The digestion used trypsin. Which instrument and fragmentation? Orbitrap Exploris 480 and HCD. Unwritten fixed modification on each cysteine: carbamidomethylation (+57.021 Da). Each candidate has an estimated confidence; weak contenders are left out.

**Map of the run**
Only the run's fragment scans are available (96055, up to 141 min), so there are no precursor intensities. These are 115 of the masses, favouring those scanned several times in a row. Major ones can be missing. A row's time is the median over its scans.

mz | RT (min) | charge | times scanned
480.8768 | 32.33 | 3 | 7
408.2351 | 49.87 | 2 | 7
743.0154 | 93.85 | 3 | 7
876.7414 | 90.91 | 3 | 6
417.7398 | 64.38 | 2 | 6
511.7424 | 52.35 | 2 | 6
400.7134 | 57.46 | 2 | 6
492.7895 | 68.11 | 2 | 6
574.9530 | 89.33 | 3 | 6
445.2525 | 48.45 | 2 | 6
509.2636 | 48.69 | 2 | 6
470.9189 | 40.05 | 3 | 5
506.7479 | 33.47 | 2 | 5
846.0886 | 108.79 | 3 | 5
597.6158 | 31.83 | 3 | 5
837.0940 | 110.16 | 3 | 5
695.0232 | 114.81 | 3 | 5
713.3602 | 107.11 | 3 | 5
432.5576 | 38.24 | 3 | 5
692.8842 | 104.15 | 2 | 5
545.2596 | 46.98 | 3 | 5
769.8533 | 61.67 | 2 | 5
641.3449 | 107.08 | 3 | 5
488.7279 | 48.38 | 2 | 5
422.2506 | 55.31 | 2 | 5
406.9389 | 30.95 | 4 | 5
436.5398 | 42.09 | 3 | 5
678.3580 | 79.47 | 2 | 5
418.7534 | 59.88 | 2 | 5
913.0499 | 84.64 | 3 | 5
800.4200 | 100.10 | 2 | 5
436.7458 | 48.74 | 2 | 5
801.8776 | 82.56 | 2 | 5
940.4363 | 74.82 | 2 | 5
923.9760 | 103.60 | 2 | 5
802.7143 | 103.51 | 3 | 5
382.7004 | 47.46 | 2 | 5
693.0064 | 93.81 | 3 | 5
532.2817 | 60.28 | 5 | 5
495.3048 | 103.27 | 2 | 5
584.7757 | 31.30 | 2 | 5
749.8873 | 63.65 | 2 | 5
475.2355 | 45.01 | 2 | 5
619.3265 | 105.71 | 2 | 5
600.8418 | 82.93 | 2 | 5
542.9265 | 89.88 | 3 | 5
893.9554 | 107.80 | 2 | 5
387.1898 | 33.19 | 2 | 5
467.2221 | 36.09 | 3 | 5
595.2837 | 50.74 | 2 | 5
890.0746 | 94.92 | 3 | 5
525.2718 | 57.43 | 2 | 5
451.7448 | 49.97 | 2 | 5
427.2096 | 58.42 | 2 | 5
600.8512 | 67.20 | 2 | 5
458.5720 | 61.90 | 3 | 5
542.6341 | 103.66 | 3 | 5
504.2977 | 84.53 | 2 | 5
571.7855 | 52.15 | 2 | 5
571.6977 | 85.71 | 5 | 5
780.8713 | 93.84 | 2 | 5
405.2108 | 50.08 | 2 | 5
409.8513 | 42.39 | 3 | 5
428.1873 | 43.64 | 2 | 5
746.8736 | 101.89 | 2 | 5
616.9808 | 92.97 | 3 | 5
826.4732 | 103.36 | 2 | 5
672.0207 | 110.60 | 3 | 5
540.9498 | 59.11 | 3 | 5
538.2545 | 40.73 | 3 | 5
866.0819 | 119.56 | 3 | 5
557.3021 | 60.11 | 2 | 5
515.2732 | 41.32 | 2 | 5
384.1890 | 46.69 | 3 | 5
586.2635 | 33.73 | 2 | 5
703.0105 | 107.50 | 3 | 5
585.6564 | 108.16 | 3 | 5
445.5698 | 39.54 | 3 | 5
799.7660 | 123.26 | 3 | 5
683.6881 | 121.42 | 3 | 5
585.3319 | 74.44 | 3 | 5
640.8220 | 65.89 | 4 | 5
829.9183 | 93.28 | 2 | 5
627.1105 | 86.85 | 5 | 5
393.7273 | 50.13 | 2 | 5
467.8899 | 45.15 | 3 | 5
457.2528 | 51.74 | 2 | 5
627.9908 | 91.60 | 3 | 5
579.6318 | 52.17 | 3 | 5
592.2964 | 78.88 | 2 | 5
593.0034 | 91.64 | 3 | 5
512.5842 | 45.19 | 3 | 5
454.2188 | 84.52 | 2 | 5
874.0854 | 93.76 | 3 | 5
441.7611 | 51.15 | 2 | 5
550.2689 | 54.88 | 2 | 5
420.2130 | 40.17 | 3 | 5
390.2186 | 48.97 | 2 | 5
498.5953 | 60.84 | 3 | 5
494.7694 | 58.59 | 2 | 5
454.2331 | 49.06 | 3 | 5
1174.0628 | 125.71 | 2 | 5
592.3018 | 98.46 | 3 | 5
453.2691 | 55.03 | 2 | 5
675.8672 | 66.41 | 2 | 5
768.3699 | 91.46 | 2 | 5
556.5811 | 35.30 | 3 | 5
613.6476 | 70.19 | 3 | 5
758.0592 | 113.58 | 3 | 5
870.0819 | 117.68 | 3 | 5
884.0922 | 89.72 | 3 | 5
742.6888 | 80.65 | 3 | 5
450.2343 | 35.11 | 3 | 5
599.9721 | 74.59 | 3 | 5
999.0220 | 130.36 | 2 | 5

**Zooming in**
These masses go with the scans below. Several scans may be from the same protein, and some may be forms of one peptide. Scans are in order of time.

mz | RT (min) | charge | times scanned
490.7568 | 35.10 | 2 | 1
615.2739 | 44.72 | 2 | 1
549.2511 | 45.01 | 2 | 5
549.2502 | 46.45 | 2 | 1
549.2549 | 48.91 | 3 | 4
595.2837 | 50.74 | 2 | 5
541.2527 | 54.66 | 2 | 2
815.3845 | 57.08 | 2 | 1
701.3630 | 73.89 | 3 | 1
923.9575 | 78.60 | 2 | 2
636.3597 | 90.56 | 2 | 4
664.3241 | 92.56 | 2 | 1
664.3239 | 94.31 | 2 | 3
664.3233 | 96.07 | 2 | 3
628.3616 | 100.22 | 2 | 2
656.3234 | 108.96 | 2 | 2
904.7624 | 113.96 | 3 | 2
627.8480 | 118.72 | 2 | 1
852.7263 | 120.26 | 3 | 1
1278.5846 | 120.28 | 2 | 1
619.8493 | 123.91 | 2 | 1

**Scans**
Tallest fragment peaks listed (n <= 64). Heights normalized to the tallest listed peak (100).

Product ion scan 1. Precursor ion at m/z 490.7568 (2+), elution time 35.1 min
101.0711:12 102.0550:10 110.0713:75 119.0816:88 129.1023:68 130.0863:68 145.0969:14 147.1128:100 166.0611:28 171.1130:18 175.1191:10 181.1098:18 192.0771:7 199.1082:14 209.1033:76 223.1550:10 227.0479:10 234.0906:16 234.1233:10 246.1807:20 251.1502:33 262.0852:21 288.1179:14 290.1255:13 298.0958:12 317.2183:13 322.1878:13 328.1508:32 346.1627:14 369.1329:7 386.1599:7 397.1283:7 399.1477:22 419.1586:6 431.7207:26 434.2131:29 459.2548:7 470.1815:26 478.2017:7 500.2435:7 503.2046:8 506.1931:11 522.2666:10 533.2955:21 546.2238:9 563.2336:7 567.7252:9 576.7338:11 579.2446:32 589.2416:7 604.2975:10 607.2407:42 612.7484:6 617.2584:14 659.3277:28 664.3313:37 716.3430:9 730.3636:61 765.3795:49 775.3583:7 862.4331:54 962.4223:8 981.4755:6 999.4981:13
Putative peptide: IHAHAFER
How sure: 85%
Peak identities: 102.0550 = imm. E; 110.0713 = imm. H; 175.1191 = y1+; 223.1550 = a2+; 251.1502 = b2+; 322.1878 = b3+; 434.2131 = y7++; 522.2666 = y4+; 659.3277 = y5+; 730.3636 = y6+
Probably mixed in: TCHAHPTMSEAVK/3 at m/z 490.23, with 147.1128 = y1+; 246.1807 = y2+; 262.0852 = b2+; 317.2183 = y3+; 399.1477 = b3+; 470.1815 = b4+; 533.2955 = y5+; 607.2407 = b5+; 664.3313 = y6+; 765.3795 = y7+; 862.4331 = y8+; 999.4981 = y9+

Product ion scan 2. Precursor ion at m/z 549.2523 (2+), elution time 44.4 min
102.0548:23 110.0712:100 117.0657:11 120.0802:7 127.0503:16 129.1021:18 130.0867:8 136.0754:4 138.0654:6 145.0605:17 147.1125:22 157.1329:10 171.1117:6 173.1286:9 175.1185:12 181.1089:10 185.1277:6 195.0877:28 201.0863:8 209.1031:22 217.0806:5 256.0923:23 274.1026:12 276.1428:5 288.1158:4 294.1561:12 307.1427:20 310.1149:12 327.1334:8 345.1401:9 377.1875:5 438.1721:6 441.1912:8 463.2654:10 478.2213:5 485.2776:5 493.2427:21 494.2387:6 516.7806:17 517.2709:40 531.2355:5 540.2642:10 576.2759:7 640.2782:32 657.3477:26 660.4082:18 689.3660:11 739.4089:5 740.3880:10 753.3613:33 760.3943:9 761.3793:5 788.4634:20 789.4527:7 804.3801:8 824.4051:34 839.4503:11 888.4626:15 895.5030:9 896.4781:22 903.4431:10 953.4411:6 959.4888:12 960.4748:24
Putative peptide: GSEALM[Oxidation]SVCK
How sure: 99%
Peak identities: 102.0548 = imm. E; 117.0657 = a2+; 127.0503 = b2-H2O+; 129.1021 = y1-H2O+; 130.0867 = y1-NH3+; 145.0605 = b2+; 147.1125 = y1+; 256.0923 = b3-H2O+; 274.1026 = b3+; 288.1158 = int(SEA); 307.1427 = y2+; 327.1334 = b4-H2O+; 345.1401 = b4+; 377.1875 = y6++; 493.2427 = y4+; 576.2759 = y5-CH4SO+; 640.2782 = y5+; 689.3660 = y6-CH4SO+; 753.3613 = y6+; 824.4051 = y7+; 953.4411 = y8+

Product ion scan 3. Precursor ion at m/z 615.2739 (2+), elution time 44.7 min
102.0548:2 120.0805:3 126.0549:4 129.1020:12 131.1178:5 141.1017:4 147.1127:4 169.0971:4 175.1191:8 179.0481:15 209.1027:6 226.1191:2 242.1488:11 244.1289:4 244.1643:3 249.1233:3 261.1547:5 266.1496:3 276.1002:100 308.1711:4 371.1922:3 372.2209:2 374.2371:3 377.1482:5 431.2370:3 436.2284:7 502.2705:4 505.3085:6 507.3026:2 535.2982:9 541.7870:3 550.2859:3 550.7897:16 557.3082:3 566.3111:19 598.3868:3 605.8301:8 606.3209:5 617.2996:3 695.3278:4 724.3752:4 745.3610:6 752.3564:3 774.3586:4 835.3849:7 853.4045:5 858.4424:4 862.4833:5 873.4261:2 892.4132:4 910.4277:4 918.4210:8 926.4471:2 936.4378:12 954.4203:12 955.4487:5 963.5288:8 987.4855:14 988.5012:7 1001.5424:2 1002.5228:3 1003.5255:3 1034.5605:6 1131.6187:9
Putative peptide: AHVQVCGTTPC
How sure: 99%
Peak identities: 179.0481 = y1+; 209.1027 = b2+; 276.1002 = y2+; 308.1711 = b3+; 377.1482 = y3+; 436.2284 = b4+; 507.3026 = a5+; 535.2982 = b5+; 695.3278 = b6+; 752.3564 = b7+; 835.3849 = b8-H2O+; 853.4045 = b8+; 936.4378 = b9-H2O+

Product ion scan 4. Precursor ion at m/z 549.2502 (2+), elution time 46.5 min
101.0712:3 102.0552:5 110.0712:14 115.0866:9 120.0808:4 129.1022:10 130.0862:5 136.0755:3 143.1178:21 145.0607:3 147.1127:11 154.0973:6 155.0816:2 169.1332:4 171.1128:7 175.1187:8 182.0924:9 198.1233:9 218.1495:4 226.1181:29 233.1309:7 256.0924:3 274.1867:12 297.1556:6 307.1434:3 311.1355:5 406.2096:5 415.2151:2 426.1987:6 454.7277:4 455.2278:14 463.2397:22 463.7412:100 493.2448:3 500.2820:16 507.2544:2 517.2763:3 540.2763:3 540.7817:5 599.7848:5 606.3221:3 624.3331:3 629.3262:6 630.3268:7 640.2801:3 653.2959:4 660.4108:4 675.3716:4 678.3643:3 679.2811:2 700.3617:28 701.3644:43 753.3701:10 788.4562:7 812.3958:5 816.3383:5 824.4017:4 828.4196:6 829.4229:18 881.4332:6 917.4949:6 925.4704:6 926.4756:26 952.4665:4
Same precursor as scan 2, but 2 min later. The peaks in common include scan 2's b2+, y1+, y2+, y4+, y5+, y6+ and y7+.
Putative peptide: GSEALM[Oxidation]SVCK
How sure: 90%
Peak identities: 102.0552 = imm. E; 129.1022 = y1-H2O+; 130.0862 = y1-NH3+; 145.0607 = b2+; 147.1127 = y1+; 256.0924 = b3-H2O+; 307.1434 = y2+; 406.2096 = y3+; 493.2448 = y4+; 640.2801 = y5+; 753.3701 = y6+; 824.4017 = y7+
Probably mixed in: AVPQAEPEVR/2 at m/z 548.29, with 171.1128 = b2+; 175.1187 = y1+; 274.1867 = y2+; 500.2820 = y4+; 629.3262 = y5+; 700.3617 = y6+; 828.4196 = y7+; 925.4704 = y8+

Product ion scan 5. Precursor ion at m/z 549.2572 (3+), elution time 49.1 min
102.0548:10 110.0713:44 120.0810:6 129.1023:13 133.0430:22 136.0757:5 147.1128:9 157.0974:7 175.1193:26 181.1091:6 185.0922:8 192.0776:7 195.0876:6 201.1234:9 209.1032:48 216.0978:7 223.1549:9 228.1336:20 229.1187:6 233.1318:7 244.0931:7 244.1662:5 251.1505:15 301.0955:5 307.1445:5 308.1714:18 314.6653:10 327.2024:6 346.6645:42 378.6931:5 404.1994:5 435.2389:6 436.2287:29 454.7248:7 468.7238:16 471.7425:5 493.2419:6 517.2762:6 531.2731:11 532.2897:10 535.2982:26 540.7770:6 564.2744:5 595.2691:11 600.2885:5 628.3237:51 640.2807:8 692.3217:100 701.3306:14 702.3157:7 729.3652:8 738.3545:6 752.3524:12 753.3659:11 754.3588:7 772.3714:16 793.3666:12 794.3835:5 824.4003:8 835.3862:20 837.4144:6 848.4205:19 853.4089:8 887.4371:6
Relative to scan 3, the neutral mass is about 416.22 Da heavier. The peaks in common include scan 3's b2+, b3+, b4+, b5+ and b7+. Shifted by that mass: scan 3's y1+ to 595.2691 (y4+ here), y2+ to 692.3217 (y5+ here), y3+ to 793.3666 (y6+ here).
Putative peptide: AHVQVCGTTPCM[Oxidation]LR
How sure: 99%
Peak identities: 110.0713 = imm. H; 133.0430 = imm. C(cam); 175.1193 = y1+; 181.1091 = a2+; 209.1032 = b2+; 228.1336 = int(VQ); 308.1714 = b3+; 314.6653 = y5-CH4SO++; 327.2024 = int(VQV); 346.6645 = y5++; 435.2389 = y3+; 436.2287 = b4+; 468.7238 = b9-H2O++; 531.2731 = y4-CH4SO+; 535.2982 = b5+; 595.2691 = y4+; 628.3237 = y5-CH4SO+; 692.3217 = y5+; 752.3524 = b7+; 793.3666 = y6+; 835.3862 = b8-H2O+; 887.4371 = y8-CH4SO+

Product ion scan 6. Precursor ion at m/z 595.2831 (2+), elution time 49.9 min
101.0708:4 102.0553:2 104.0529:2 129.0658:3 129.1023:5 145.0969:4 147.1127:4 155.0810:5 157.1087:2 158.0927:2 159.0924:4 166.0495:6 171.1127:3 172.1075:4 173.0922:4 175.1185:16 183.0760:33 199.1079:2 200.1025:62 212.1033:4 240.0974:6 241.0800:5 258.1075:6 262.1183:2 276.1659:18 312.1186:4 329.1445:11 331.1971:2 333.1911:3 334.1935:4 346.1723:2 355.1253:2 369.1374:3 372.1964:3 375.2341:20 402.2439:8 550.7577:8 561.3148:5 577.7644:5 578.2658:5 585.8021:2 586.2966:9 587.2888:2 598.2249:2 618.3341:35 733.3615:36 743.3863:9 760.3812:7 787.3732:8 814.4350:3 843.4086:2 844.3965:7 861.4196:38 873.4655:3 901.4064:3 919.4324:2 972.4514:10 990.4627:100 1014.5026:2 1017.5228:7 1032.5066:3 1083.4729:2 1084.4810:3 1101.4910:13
Putative peptide: AQEQDGWVTR
How sure: 99%
Peak identities: 101.0708 = imm. Q; 102.0553 = imm. E; 157.1087 = y1-H2O+; 158.0927 = y1-NH3+; 159.0924 = imm. W; 172.1075 = a2+; 175.1185 = y1+; 183.0760 = b2-NH3+; 200.1025 = b2+; 240.0974 = int(QE-H2O); 258.1075 = int(QE); 276.1659 = y2+; 312.1186 = b3-NH3+; 329.1445 = b3+; 375.2341 = y3+; 550.7577 = y9-H2O++; 561.3148 = y4+; 618.3341 = y5+; 733.3615 = y6+; 843.4086 = y7-H2O+; 844.3965 = y7-NH3+; 861.4196 = y7+; 972.4514 = y8-H2O+; 990.4627 = y8+; 1101.4910 = y9-NH3+

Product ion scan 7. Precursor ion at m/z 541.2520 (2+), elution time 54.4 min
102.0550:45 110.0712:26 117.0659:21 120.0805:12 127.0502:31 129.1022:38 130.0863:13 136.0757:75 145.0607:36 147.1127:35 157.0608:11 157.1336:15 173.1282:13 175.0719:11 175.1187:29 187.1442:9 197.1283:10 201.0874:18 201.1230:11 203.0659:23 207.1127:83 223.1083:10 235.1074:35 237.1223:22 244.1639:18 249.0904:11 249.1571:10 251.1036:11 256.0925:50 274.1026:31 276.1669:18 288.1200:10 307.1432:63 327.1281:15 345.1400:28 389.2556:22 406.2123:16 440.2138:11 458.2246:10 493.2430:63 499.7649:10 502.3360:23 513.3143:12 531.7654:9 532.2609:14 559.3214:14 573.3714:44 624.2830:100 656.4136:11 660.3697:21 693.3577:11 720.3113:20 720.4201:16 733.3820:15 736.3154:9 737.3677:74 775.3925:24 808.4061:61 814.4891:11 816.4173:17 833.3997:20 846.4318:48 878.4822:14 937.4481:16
Against scan 4, this peptide measures about 16.00 Da lighter. The peaks in common include scan 4's b2+, y1+, y2+, y3+ and y4+. Moved by the same mass: scan 4's y5+ to 624.2830, y6+ to 737.3677, y7+ to 808.4061.
Putative peptide: GSEALMSVCK
How sure: 99%
Peak identities: 102.0550 = imm. E; 117.0659 = a2+; 127.0502 = b2-H2O+; 129.1022 = y1-H2O+; 130.0863 = y1-NH3+; 145.0607 = b2+; 147.1127 = y1+; 201.0874 = int(EA); 256.0925 = b3-H2O+; 274.1026 = b3+; 288.1200 = int(SEA); 307.1432 = y2+; 327.1281 = b4-H2O+; 345.1400 = b4+; 406.2123 = y3+; 440.2138 = b5-H2O+; 458.2246 = b5+; 493.2430 = y4+; 624.2830 = y5+; 737.3677 = y6+; 808.4061 = y7+; 937.4481 = y8+

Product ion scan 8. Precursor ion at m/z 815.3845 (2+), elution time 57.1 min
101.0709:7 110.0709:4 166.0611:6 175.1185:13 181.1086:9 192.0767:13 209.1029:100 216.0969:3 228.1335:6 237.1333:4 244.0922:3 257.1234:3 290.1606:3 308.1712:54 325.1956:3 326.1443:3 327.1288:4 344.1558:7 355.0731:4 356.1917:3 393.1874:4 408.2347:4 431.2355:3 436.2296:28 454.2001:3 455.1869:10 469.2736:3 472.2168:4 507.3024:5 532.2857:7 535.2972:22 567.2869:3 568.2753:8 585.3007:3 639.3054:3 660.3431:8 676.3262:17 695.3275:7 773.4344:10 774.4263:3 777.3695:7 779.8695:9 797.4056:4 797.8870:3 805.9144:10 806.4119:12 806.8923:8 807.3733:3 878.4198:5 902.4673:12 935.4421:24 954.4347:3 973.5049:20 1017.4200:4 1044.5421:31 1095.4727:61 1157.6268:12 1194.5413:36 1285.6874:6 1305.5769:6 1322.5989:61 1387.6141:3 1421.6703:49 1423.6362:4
Relative to scan 5, this peptide measures about 16.00 Da lighter. Recurring here: that scan's b2+, b3+, b4+, b5+ and y1+. Shifted by that mass: scan 5's y5+ to 676.3262, y6+ to 777.3695.
Putative peptide: AHVQVCGTTPCMLR
How sure: 99%
Peak identities: 101.0709 = imm. Q; 110.0709 = imm. H; 175.1185 = y1+; 181.1086 = a2+; 209.1029 = b2+; 228.1335 = int(VQ); 237.1333 = int(HV); 290.1606 = b3-H2O+; 308.1712 = b3+; 408.2347 = a4+; 436.2296 = b4+; 507.3024 = a5+; 535.2972 = b5+; 676.3262 = y5+; 695.3275 = b6+; 777.3695 = y6+; 779.8695 = y13++; 878.4198 = y7+; 935.4421 = y8+; 1095.4727 = y9+; 1194.5413 = y10+; 1305.5769 = y11-NH3+; 1322.5989 = y11+; 1421.6703 = y12+
Probably mixed in: QSQQLAAELQTQQR/2 at m/z 814.92, with 216.0969 = b2+; 344.1558 = b3+; 431.2355 = y3+; 472.2168 = b4+; 532.2857 = y4+; 585.3007 = b5+; 660.3431 = y5+; 902.4673 = y7+; 973.5049 = y8+; 1044.5421 = y9+; 1157.6268 = y10+; 1285.6874 = y11+

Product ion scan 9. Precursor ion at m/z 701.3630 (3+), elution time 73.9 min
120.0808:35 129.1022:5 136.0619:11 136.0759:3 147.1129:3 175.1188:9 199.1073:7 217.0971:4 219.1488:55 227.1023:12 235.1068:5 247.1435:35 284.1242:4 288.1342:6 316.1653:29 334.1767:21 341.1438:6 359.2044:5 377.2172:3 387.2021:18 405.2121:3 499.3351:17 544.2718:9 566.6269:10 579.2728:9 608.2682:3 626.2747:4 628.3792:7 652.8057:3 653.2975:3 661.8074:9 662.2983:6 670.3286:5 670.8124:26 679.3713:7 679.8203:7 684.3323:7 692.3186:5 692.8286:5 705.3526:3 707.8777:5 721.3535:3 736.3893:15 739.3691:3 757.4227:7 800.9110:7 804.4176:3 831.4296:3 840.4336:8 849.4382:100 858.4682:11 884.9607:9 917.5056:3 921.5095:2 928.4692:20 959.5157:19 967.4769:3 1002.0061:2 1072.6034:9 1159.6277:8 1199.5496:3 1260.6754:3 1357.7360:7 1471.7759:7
Putative peptide: VFSAPEGGPTSLTTEEPKVR
How sure: 99%
Peak identities: 120.0808 = imm. F; 175.1188 = y1+; 199.1073 = int(PT); 217.0971 = int(FS-H2O); 219.1488 = a2+; 227.1023 = int(PE); 235.1068 = int(FS); 247.1435 = b2+; 284.1242 = int(PEG); 316.1653 = b3-H2O+; 334.1767 = b3+; 341.1438 = int(PEGG); 377.2172 = a4+; 387.2021 = b4-H2O+; 405.2121 = b4+; 499.3351 = y4+; 628.3792 = y5+; 670.3286 = b7-H2O+; 679.3713 = y12++; 707.8777 = y13++; 736.3893 = y14++; 757.4227 = y6+; 800.9110 = y15++; 840.4336 = y16-H2O++; 849.4382 = y16++; 858.4682 = y7+; 884.9607 = y17++; 928.4692 = y18++; 959.5157 = y8+; 1002.0061 = y19++; 1072.6034 = y9+; 1159.6277 = y10+; 1260.6754 = y11+; 1357.7360 = y12+; 1471.7759 = y14+

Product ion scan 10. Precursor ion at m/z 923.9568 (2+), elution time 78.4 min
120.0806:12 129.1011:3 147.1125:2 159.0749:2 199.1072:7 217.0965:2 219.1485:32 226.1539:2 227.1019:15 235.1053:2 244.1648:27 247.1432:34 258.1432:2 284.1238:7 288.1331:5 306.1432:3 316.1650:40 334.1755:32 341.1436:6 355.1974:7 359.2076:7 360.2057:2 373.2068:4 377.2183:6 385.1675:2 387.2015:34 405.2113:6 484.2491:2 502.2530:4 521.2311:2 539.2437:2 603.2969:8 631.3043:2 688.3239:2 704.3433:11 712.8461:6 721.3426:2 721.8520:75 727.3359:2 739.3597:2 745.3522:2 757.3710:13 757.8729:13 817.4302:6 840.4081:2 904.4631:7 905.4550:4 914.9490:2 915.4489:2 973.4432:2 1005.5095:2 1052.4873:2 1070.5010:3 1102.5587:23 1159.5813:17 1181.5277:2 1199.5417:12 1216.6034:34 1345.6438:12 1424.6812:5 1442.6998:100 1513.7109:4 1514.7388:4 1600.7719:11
Against scan 9, this peptide measures about 255.17 Da lighter. Recurring here: scan 9's b2+, b3+ and b4+. Moved by the same mass: that scan's y4+ to 244.1648 (y2+ here), y5+ to 373.2068 (y3+ here), y6+ to 502.2530 (y4+ here), y7+ to 603.2969 (y5+ here), y8+ to 704.3433 (y6+ here).
Putative peptide: VFSAPEGGPTSLTTEEPK
How sure: 99%
Peak identities: 120.0806 = imm. F; 129.1011 = y1-H2O+; 147.1125 = y1+; 159.0749 = int(SA); 199.1072 = int(PT); 217.0965 = int(FS-H2O); 219.1485 = a2+; 226.1539 = y2-H2O+; 227.1019 = int(PE); 235.1053 = int(FS); 244.1648 = y2+; 247.1432 = b2+; 284.1238 = int(PEG); 288.1331 = int(FSA-H2O); 306.1432 = int(FSA); 316.1650 = b3-H2O+; 334.1755 = b3+; 341.1436 = int(PEGG); 355.1974 = y3-H2O+; 373.2068 = y3+; 377.2183 = a4+; 387.2015 = b4-H2O+; 405.2113 = b4+; 484.2491 = b5-H2O+; 502.2530 = y4+; 539.2437 = int(PEGGPT); 603.2969 = y5+; 631.3043 = b6+; 688.3239 = b7+; 704.3433 = y6+; 712.8461 = y14-H2O++; 721.8520 = y14++; 727.3359 = b8-H2O+; 745.3522 = b8+; 757.3710 = y15++; 757.8729 = y15++ iso1; 817.4302 = y7+; 904.4631 = y8+; 914.9490 = parent-H2O++; 915.4489 = parent-NH3++; 1005.5095 = y9+; 1102.5587 = y10+; 1159.5813 = y11+; 1216.6034 = y12+; 1424.6812 = y14-H2O+; 1442.6998 = y14+; 1600.7719 = y16+

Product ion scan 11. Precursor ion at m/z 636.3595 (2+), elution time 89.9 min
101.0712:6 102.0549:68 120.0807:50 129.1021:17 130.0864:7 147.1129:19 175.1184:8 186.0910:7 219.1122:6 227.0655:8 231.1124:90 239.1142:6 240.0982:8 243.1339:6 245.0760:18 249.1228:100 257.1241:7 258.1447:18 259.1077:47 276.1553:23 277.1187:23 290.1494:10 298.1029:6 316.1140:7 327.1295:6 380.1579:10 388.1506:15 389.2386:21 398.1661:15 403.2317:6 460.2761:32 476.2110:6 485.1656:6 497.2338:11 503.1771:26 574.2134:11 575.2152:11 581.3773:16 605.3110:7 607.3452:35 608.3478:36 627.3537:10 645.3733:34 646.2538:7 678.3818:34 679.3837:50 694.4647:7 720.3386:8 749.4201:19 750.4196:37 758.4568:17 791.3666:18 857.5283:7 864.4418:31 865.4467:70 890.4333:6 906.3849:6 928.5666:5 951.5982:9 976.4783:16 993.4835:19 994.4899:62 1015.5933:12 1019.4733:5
Putative peptide: QQSAVIPLLM[Oxidation]R
How sure: 90%
Peak identities: 101.0712 = a1+; 175.1184 = y1+; 239.1142 = b2-H2O+; 240.0982 = b2-NH3+; 257.1241 = b2+; 327.1295 = b3-NH3+; 398.1661 = b4-NH3+; 497.2338 = b5-NH3+; 581.3773 = y5-CH4SO+; 645.3733 = y5+; 694.4647 = y6-CH4SO+; 758.4568 = y6+; 857.5283 = y7+; 928.5666 = y8+; 951.5982 = y9-CH4SO+; 1015.5933 = y9+
Probably mixed in: EFEDAAFALEK/2 at m/z 635.30, with 147.1129 = y1+; 276.1553 = y2+; 277.1187 = b2+; 389.2386 = y3+; 460.2761 = y4+; 607.3452 = y5+; 678.3818 = y6+; 749.4201 = y7+; 864.4418 = y8+; 993.4835 = y9+

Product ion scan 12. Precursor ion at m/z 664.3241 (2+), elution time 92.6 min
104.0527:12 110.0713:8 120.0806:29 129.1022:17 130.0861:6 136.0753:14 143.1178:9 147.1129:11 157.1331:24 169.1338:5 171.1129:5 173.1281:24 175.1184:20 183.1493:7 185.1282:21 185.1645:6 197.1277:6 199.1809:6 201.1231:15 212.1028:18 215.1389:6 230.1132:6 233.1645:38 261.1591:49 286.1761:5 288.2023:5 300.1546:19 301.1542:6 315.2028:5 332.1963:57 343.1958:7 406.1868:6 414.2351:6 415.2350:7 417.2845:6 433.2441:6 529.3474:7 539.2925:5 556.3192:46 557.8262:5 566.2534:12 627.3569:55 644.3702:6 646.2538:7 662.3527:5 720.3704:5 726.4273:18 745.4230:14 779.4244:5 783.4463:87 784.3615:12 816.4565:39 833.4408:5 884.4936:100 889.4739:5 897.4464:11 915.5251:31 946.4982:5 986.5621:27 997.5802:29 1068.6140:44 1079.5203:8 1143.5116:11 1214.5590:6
Putative peptide: IADMLDM[Oxidation]AYIR
How sure: 90%
Peak identities: 104.0527 = imm. M; 136.0753 = imm. Y; 157.1331 = a2+; 175.1184 = y1+; 185.1282 = b2+; 288.2023 = y2+; 300.1546 = b3+; 720.3704 = y6-CH4SO+; 784.3615 = y6+; 897.4464 = y7+; 1079.5203 = y9-CH4SO+; 1143.5116 = y9+; 1214.5590 = y10+
Probably mixed in: FLALTGVAPGQVR/2 at m/z 664.88, with 261.1591 = b2+; 332.1963 = b3+; 556.3192 = y5+; 627.3569 = y6+; 726.4273 = y7+; 783.4463 = y8+; 884.4936 = y9+; 997.5802 = y10+; 1068.6140 = y11+

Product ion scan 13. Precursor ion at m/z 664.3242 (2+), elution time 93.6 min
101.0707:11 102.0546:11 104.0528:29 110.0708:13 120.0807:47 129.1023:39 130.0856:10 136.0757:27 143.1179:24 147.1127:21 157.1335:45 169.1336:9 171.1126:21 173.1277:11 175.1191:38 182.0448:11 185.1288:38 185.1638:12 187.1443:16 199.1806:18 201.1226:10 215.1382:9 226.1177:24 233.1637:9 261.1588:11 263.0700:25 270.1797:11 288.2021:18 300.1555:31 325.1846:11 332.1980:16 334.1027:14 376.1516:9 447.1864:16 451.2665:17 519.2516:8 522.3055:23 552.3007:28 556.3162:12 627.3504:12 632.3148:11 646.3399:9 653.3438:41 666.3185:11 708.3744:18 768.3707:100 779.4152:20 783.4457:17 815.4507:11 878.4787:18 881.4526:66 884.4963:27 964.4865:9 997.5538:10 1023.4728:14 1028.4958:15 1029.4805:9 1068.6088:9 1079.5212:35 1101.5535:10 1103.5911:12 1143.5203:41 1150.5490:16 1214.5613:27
The same precursor as scan 12. A modification may sit on another residue here, which would move the fragments between the two sites. The peaks in common include that scan's b2+, b3+, y1+, y2+, y9+ and y10+.
Putative peptide: IADM[Oxidation]LDMAYIR
How sure: 99%
Peak identities: 104.0528 = imm. M; 136.0757 = imm. Y; 157.1335 = a2+; 175.1191 = y1+; 185.1288 = b2+; 263.0700 = int(DM[Oxidation]); 288.2021 = y2+; 300.1555 = b3+; 376.1516 = int(DM[Oxidation]L); 447.1864 = b4+; 451.2665 = y3+; 522.3055 = y4+; 653.3438 = y5+; 768.3707 = y6+; 881.4526 = y7+; 964.4865 = y8-CH4SO+; 1028.4958 = y8+; 1079.5212 = y9-CH4SO+; 1143.5203 = y9+; 1150.5490 = y10-CH4SO+; 1214.5613 = y10+

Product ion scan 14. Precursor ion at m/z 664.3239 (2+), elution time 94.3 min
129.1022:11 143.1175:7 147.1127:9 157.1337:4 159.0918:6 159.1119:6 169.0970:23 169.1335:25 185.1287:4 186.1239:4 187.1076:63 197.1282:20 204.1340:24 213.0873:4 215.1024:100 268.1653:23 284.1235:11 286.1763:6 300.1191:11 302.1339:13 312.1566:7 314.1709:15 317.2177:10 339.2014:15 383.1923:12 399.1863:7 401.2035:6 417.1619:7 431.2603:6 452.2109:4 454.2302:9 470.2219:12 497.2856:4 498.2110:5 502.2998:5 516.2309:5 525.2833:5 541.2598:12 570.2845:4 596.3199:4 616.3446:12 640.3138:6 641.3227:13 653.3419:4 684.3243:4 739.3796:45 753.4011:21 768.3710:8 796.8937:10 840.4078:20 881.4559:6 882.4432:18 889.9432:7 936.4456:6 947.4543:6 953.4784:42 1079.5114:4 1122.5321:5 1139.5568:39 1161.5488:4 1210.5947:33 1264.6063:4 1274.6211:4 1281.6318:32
The same precursor as scan 13. The peaks in common include scan 13's b2+, y5+, y6+ and y7+.
Putative peptide: IADM[Oxidation]LDMAYIR
How sure: 90%
Peak identities: 157.1337 = a2+; 185.1287 = b2+; 383.1923 = b4-CH4SO+; 653.3419 = y5+; 768.3710 = y6+; 881.4559 = y7+
Probably mixed in: VDVSDPVAAWAEHNANLGK/3 at m/z 665.00, with 147.1127 = y1+; 204.1340 = y2+; 215.1024 = b2+; 314.1709 = b3+; 317.2177 = y3+; 401.2035 = b4+; 431.2603 = y4+; 502.2998 = y5+; 516.2309 = b5+; 616.3446 = y6+; 753.4011 = y7+; 882.4432 = y8+; 953.4784 = y9+; 1139.5568 = y10+; 1210.5947 = y11+; 1281.6318 = y12+

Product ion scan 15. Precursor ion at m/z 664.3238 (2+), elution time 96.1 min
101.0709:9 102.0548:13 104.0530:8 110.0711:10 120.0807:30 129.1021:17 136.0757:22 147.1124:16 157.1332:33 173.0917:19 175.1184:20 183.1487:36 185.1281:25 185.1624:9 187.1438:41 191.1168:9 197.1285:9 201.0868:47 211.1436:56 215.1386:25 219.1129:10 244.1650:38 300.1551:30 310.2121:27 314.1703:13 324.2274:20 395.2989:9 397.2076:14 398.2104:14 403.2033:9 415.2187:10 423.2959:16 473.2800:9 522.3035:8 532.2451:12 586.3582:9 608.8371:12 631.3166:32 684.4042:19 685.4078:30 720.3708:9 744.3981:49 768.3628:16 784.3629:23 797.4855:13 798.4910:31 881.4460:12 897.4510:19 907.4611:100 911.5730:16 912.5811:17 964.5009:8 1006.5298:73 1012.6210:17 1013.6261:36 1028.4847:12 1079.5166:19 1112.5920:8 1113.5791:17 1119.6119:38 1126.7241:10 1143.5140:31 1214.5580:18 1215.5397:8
Same precursor as scan 12, but 4 min later. The peaks in common include that scan's b2+, b3+, y1+, y6+, y7+, y9+ and y10+.
Putative peptide: IADMLDM[Oxidation]AYIR
How sure: 90%
Alternative assignments: IADM[Oxidation]LDMAYIR (confidence 5%)
Localization is not certain.
Peak identities (first sequence): 104.0530 = imm. M; 136.0757 = imm. Y; 157.1332 = a2+; 175.1184 = y1+; 185.1281 = b2+; 300.1551 = b3+; 522.3035 = y4+; 720.3708 = y6-CH4SO+; 784.3629 = y6+; 897.4510 = y7+; 1028.4847 = y8+; 1079.5166 = y9-CH4SO+; 1143.5140 = y9+; 1214.5580 = y10+
Probably mixed in: AEITLLAQQLPK/2 at m/z 662.89, with 147.1124 = y1+; 201.0868 = b2+; 244.1650 = y2+; 314.1703 = b3+; 415.2187 = b4+; 684.4042 = y6+; 797.4855 = y7+

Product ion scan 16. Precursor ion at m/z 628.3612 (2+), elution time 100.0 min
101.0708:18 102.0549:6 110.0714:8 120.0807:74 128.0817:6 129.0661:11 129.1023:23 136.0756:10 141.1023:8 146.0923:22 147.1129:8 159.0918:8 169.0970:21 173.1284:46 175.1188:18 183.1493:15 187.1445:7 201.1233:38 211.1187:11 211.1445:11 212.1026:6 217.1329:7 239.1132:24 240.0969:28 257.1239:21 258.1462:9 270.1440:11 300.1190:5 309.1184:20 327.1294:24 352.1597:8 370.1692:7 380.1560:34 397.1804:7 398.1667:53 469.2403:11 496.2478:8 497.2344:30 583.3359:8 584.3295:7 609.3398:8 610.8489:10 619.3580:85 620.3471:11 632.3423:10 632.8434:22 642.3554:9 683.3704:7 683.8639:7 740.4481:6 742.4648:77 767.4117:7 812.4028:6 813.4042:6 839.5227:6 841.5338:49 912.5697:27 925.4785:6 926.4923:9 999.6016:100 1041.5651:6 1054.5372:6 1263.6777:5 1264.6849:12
Against scan 11, this peptide measures about 16.00 Da lighter. Shared peaks include scan 11's b2+ and y1+. Shifted by that mass: scan 11's y6+ to 742.4648, y7+ to 841.5338, y8+ to 912.5697, y9+ to 999.6016.
Putative peptide: QQSAVIPLLMR
How sure: 99%
Peak identities: 101.0708 = a1+; 175.1188 = y1+; 183.1493 = int(IP-CO); 211.1445 = int(IP); 239.1132 = b2-H2O+; 240.0969 = b2-NH3+; 257.1239 = b2+; 258.1462 = int(SAV); 327.1294 = b3-NH3+; 397.1804 = b4-H2O+; 398.1667 = b4-NH3+; 496.2478 = b5-H2O+; 497.2344 = b5-NH3+; 609.3398 = b6-H2O+; 619.3580 = parent-H2O++; 742.4648 = y6+; 841.5338 = y7+; 912.5697 = y8+; 999.6016 = y9+

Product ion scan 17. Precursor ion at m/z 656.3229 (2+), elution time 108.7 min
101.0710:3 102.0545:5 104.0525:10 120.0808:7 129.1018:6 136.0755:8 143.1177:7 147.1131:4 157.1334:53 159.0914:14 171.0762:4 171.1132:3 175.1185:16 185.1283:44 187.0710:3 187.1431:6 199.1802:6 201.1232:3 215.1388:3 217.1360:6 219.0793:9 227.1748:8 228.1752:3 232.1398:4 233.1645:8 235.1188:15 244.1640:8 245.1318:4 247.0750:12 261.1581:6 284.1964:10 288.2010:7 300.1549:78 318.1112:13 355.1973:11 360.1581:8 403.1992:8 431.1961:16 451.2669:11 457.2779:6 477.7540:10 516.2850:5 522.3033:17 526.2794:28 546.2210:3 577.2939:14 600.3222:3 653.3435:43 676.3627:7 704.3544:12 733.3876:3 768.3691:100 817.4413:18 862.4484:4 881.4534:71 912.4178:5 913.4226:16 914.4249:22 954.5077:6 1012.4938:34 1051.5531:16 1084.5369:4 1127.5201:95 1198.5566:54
Relative to scan 15, the neutral mass is about 16.00 Da lighter. The peaks in common include that scan's b2+, b3+, y1+ and y4+. Shifted by that mass: that scan's y6+ to 768.3691, y7+ to 881.4534, y8+ to 1012.4938, y9+ to 1127.5201, y10+ to 1198.5566.
Putative peptide: IADMLDMAYIR
How sure: 99%
Peak identities: 104.0525 = imm. M; 136.0755 = imm. Y; 157.1334 = a2+; 175.1185 = y1+; 185.1283 = b2+; 187.0710 = int(AD); 217.1360 = int(ML-CO); 219.0793 = int(DM-CO); 245.1318 = int(ML); 247.0750 = int(DM); 288.2010 = y2+; 300.1549 = b3+; 318.1112 = int(ADM); 360.1581 = int(DML); 403.1992 = a4+; 431.1961 = b4+; 451.2669 = y3+; 522.3033 = y4+; 653.3435 = y5+; 768.3691 = y6+; 881.4534 = y7+; 1012.4938 = y8+; 1127.5201 = y9+; 1198.5566 = y10+

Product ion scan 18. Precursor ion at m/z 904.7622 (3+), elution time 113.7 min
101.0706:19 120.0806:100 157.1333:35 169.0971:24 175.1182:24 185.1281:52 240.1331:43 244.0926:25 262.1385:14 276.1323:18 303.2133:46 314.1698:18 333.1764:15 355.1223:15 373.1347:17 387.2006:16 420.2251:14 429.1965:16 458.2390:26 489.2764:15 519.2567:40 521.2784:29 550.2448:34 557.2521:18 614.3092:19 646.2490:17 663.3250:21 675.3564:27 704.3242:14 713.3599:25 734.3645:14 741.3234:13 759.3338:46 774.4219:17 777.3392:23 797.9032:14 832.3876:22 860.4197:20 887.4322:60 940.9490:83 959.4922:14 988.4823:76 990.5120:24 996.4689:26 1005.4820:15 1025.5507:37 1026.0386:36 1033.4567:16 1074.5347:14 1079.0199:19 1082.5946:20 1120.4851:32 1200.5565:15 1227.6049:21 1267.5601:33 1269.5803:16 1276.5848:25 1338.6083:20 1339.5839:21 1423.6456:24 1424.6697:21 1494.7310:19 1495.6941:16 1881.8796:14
Putative peptide: unassigned

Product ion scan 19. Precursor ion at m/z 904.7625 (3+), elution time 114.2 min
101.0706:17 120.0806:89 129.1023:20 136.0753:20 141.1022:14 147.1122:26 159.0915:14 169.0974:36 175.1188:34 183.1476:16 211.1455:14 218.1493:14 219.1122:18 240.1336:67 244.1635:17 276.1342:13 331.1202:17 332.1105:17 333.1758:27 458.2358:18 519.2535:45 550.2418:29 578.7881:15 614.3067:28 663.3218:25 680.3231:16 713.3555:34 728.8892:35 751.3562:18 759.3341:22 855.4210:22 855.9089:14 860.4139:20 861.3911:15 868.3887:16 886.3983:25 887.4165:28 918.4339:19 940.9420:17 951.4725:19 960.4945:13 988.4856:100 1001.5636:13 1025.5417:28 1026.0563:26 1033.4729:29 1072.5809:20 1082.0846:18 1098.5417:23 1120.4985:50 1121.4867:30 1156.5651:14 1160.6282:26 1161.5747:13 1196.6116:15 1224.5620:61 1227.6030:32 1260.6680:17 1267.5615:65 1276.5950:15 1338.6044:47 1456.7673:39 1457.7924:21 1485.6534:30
Putative peptide: RLAEDQFQPAAFAFSDDNAVWADK
How sure: 99%
Peak identities: 101.0706 = imm. Q; 120.0806 = imm. F; 129.1023 = y1-H2O+; 147.1122 = y1+; 159.0915 = imm. W; 240.1336 = int(PAA); 333.1758 = y3+; 458.2358 = int(PAAFA); 519.2535 = y4+; 578.7881 = b10++; 614.3067 = b11++; 713.3555 = b6+; 860.4139 = b7+; 918.4339 = y8+; 988.4856 = b8+; 1033.4729 = y9+; 1120.4985 = y10+; 1156.5651 = b10+; 1227.6030 = b11+; 1267.5615 = y11+; 1338.6044 = y12+; 1485.6534 = y13+

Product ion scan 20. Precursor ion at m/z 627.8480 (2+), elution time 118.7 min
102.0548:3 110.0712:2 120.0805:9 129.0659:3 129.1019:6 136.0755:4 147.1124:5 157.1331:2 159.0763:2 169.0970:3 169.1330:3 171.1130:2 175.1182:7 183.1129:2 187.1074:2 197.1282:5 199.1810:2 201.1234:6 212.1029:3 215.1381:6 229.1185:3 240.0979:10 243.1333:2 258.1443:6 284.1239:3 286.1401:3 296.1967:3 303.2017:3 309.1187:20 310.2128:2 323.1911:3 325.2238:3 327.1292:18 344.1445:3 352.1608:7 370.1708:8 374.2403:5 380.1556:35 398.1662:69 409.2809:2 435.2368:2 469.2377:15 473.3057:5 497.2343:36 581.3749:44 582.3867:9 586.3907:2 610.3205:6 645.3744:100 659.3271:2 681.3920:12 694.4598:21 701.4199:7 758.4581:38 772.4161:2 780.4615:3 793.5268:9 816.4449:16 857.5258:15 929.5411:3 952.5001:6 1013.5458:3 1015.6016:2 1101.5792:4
Compared with scan 11, this peptide measures about 17.02 Da lighter. Shared peaks include that scan's y1+, y5+, y6+, y7+ and y9+. Shifted by that mass: scan 11's b2+ to 240.0979.
Putative peptide: [Gln->pyro-Glu]-QQSAVIPLLM[Oxidation]R
How sure: 99%
Peak identities: 159.0763 = int(SA); 171.1130 = int(AV); 175.1182 = y1+; 212.1029 = a2+; 240.0979 = b2+; 258.1443 = int(SAV); 309.1187 = b3-H2O+; 310.2128 = int(VIP); 323.1911 = y5++; 327.1292 = b3+; 370.1708 = a4+; 380.1556 = b4-H2O+; 398.1662 = b4+; 435.2368 = y3+; 469.2377 = a5+; 497.2343 = b5+; 581.3749 = y5-CH4SO+; 610.3205 = b6+; 645.3744 = y5+; 694.4598 = y6-CH4SO+; 758.4581 = y6+; 793.5268 = y7-CH4SO+; 857.5258 = y7+; 1015.6016 = y9+
Probably mixed in: VPVIASGGVGDLDDLVAGVK/3 at m/z 627.68, with 147.1124 = y1+; 197.1282 = b2+; 296.1967 = b3+; 303.2017 = y3+; 374.2403 = y4+; 409.2809 = b4+; 473.3057 = y5+; 586.3907 = y6+; 681.3920 = b8+; 701.4199 = y7+; 780.4615 = b9+; 816.4449 = y8+; 1101.5792 = y11+

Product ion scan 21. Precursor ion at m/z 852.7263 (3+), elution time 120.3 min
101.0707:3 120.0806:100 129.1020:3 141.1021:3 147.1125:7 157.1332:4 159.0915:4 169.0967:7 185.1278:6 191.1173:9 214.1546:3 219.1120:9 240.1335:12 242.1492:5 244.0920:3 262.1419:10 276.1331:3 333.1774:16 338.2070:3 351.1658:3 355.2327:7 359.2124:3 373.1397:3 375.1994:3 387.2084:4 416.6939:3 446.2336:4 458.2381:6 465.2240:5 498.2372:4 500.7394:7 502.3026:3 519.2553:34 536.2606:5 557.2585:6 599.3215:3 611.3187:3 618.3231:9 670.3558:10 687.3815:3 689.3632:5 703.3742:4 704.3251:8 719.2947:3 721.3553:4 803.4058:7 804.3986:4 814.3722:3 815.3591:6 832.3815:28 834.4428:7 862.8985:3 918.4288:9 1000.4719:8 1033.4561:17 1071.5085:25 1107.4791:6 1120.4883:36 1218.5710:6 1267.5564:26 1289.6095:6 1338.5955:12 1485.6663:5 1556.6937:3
Against scan 19, this peptide measures about 156.11 Da lighter. Shared peaks include that scan's y3+, y4+, y8+, y9+, y10+, y11+, y12+ and y13+. Shifted by that mass: scan 19's b6+ to 557.2585 (b5+ here), b8+ to 832.3815 (b7+ here), b10+ to 1000.4719 (b9+ here), b11+ to 1071.5085 (b10+ here).
Putative peptide: LAEDQFQPAAFAFSDDNAVWADK
How sure: 99%
Peak identities: 101.0707 = imm. Q; 120.0806 = imm. F; 129.1020 = y1-H2O+; 141.1021 = int(PA-CO); 147.1125 = y1+; 157.1332 = a2+; 159.0915 = imm. W; 169.0967 = int(PA); 185.1278 = b2+; 191.1173 = int(AF-CO); 219.1120 = int(AF); 240.1335 = int(PAA); 244.0920 = int(DQ); 262.1419 = y2+; 276.1331 = int(QF); 333.1774 = y3+; 458.2381 = int(PAAFA); 519.2553 = y4+; 557.2585 = b5+; 618.3231 = y5+; 689.3632 = y6+; 704.3251 = b6+; 803.4058 = y7+; 814.3722 = y15++; 815.3591 = b7-NH3+; 832.3815 = b7+; 862.8985 = y16++; 918.4288 = y8+; 1000.4719 = b9+; 1033.4561 = y9+; 1071.5085 = b10+; 1120.4883 = y10+; 1218.5710 = b11+; 1267.5564 = y11+; 1289.6095 = b12+; 1338.5955 = y12+; 1485.6663 = y13+; 1556.6937 = y14+

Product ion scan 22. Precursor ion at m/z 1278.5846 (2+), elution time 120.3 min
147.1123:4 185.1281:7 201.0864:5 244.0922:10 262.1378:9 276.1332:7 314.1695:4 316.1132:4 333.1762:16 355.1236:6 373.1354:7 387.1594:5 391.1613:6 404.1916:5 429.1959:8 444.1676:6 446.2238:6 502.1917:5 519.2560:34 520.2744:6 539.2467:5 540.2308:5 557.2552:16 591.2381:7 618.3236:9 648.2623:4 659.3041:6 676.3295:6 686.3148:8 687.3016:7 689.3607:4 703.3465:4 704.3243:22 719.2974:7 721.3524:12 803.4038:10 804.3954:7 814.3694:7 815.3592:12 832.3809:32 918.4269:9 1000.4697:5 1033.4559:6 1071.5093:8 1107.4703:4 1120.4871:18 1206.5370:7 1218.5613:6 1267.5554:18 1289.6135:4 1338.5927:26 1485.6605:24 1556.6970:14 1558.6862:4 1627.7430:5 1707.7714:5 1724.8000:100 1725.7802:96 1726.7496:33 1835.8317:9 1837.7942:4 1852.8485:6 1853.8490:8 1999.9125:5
Same neutral mass as scan 21, in a different charge state and at about the same time. Recurring here: scan 21's y8+, y9+, y10+, y11+, y12+, y13+, y14+ and y15++.
Putative peptide: LAEDQFQPAAFAFSDDNAVWADK
How sure: 99%
Peak identities: 147.1123 = y1+; 185.1281 = b2+; 201.0864 = int(AE); 244.0922 = int(DQ); 262.1378 = y2+; 276.1332 = int(QF); 314.1695 = b3+; 316.1132 = int(AED); 333.1762 = y3+; 355.1236 = int(EDQ-H2O); 373.1354 = int(EDQ); 391.1613 = int(DQF); 404.1916 = int(QFQ); 429.1959 = b4+; 519.2560 = y4+; 539.2467 = b5-H2O+; 540.2308 = b5-NH3+; 557.2552 = b5+; 618.3236 = y5+; 676.3295 = a6+; 686.3148 = b6-H2O+; 687.3016 = b6-NH3+; 689.3607 = y6+; 704.3243 = b6+; 803.4038 = y7+; 814.3694 = y15++; 815.3592 = b7-NH3+; 832.3809 = b7+; 918.4269 = y8+; 1000.4697 = b9+; 1033.4559 = y9+; 1071.5093 = b10+; 1120.4871 = y10+; 1267.5554 = y11+; 1289.6135 = b12+; 1338.5927 = y12+; 1485.6605 = y13+; 1556.6970 = y14+; 1627.7430 = y15+; 1707.7714 = y16-NH3+; 1724.8000 = y16+; 1835.8317 = y17-NH3+; 1852.8485 = y17+; 1853.8490 = y17+ iso1; 1999.9125 = y18+

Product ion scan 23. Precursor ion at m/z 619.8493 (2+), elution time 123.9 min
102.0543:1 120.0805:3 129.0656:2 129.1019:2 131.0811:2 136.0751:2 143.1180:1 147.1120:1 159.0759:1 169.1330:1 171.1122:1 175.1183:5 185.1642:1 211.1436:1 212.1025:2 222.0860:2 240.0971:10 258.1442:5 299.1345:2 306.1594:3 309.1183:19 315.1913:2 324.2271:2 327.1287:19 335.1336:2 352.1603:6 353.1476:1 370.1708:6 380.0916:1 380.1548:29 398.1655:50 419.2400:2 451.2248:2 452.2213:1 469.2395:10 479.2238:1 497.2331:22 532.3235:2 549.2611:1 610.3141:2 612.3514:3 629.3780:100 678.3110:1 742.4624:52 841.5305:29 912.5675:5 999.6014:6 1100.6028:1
Against scan 20, this peptide measures about 16.00 Da lighter. Recurring here: that scan's b2+, b3+, b4+, b5+, b6+ and y1+. Moved by the same mass, divided by the ion's charge: scan 20's y3+ to 419.2400, y5+ to 629.3780, y5++ to 315.1913, y6+ to 742.4624, y7+ to 841.5305.
Putative peptide: [Gln->pyro-Glu]-QQSAVIPLLMR
How sure: 99%
Peak identities: 131.0811 = int(SA-CO); 143.1180 = int(AV-CO); 159.0759 = int(SA); 171.1122 = int(AV); 175.1183 = y1+; 211.1436 = int(IP); 212.1025 = a2+; 222.0860 = b2-H2O+; 240.0971 = b2+; 258.1442 = int(SAV); 299.1345 = a3+; 306.1594 = y2+; 309.1183 = b3-H2O+; 315.1913 = y5++; 324.2271 = int(IPL); 327.1287 = b3+; 370.1708 = a4+; 380.1548 = b4-H2O+; 398.1655 = b4+; 419.2400 = y3+; 469.2395 = a5+; 479.2238 = b5-H2O+; 497.2331 = b5+; 532.3235 = y4+; 610.3141 = b6+; 612.3514 = y5-NH3+; 629.3780 = y5+; 742.4624 = y6+; 841.5305 = y7+; 912.5675 = y8+; 999.6014 = y9+

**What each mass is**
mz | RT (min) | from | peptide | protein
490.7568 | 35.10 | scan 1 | IHAHAFER | nqo2
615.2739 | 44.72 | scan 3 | AHVQVCGTTPC | nqo2
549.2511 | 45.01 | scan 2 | GSEALM[Oxidation]SVCK | nqo2
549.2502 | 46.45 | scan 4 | GSEALM[Oxidation]SVCK | nqo2
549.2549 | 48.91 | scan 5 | AHVQVCGTTPCM[Oxidation]LR | nqo2
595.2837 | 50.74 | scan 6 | AQEQDGWVTR | nqo2
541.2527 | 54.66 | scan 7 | GSEALMSVCK | nqo2
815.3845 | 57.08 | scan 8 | AHVQVCGTTPCMLR | nqo2
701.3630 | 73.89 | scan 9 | VFSAPEGGPTSLTTEEPKVR | nqo2
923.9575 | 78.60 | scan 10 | VFSAPEGGPTSLTTEEPK | nqo2
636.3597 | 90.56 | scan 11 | QQSAVIPLLM[Oxidation]R | nqo2
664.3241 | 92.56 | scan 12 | IADMLDM[Oxidation]AYIR | nqo2
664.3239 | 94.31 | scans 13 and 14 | IADM[Oxidation]LDMAYIR | nqo2
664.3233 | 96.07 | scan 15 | IADMLDM[Oxidation]AYIR (site uncertain) | nqo2
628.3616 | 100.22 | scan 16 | QQSAVIPLLMR | nqo2
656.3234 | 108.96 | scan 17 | IADMLDMAYIR | nqo2
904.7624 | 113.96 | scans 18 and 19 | RLAEDQFQPAAFAFSDDNAVWADK | nqo2
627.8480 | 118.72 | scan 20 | [Gln->pyro-Glu]-QQSAVIPLLM[Oxidation]R | nqo2
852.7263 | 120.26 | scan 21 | LAEDQFQPAAFAFSDDNAVWADK | nqo2
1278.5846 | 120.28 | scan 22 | LAEDQFQPAAFAFSDDNAVWADK | nqo2
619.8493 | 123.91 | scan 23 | [Gln->pyro-Glu]-QQSAVIPLLMR | nqo2

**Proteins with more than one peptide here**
- Scans 1, 2, 3, 4, 5, 6, 7, 8, 9, 10, 11, 12, 13, 14, 15, 16, 17, 19, 20, 21, 22 and 23: 11 peptides of NADH-quinone oxidoreductase subunit E (nqo2, Q1MIL1, Rhizobium johnstonii). These scans cover residues 5-28, 38-58, 64-74, 94-117, 120-127 and 189-208 of its 388 residues.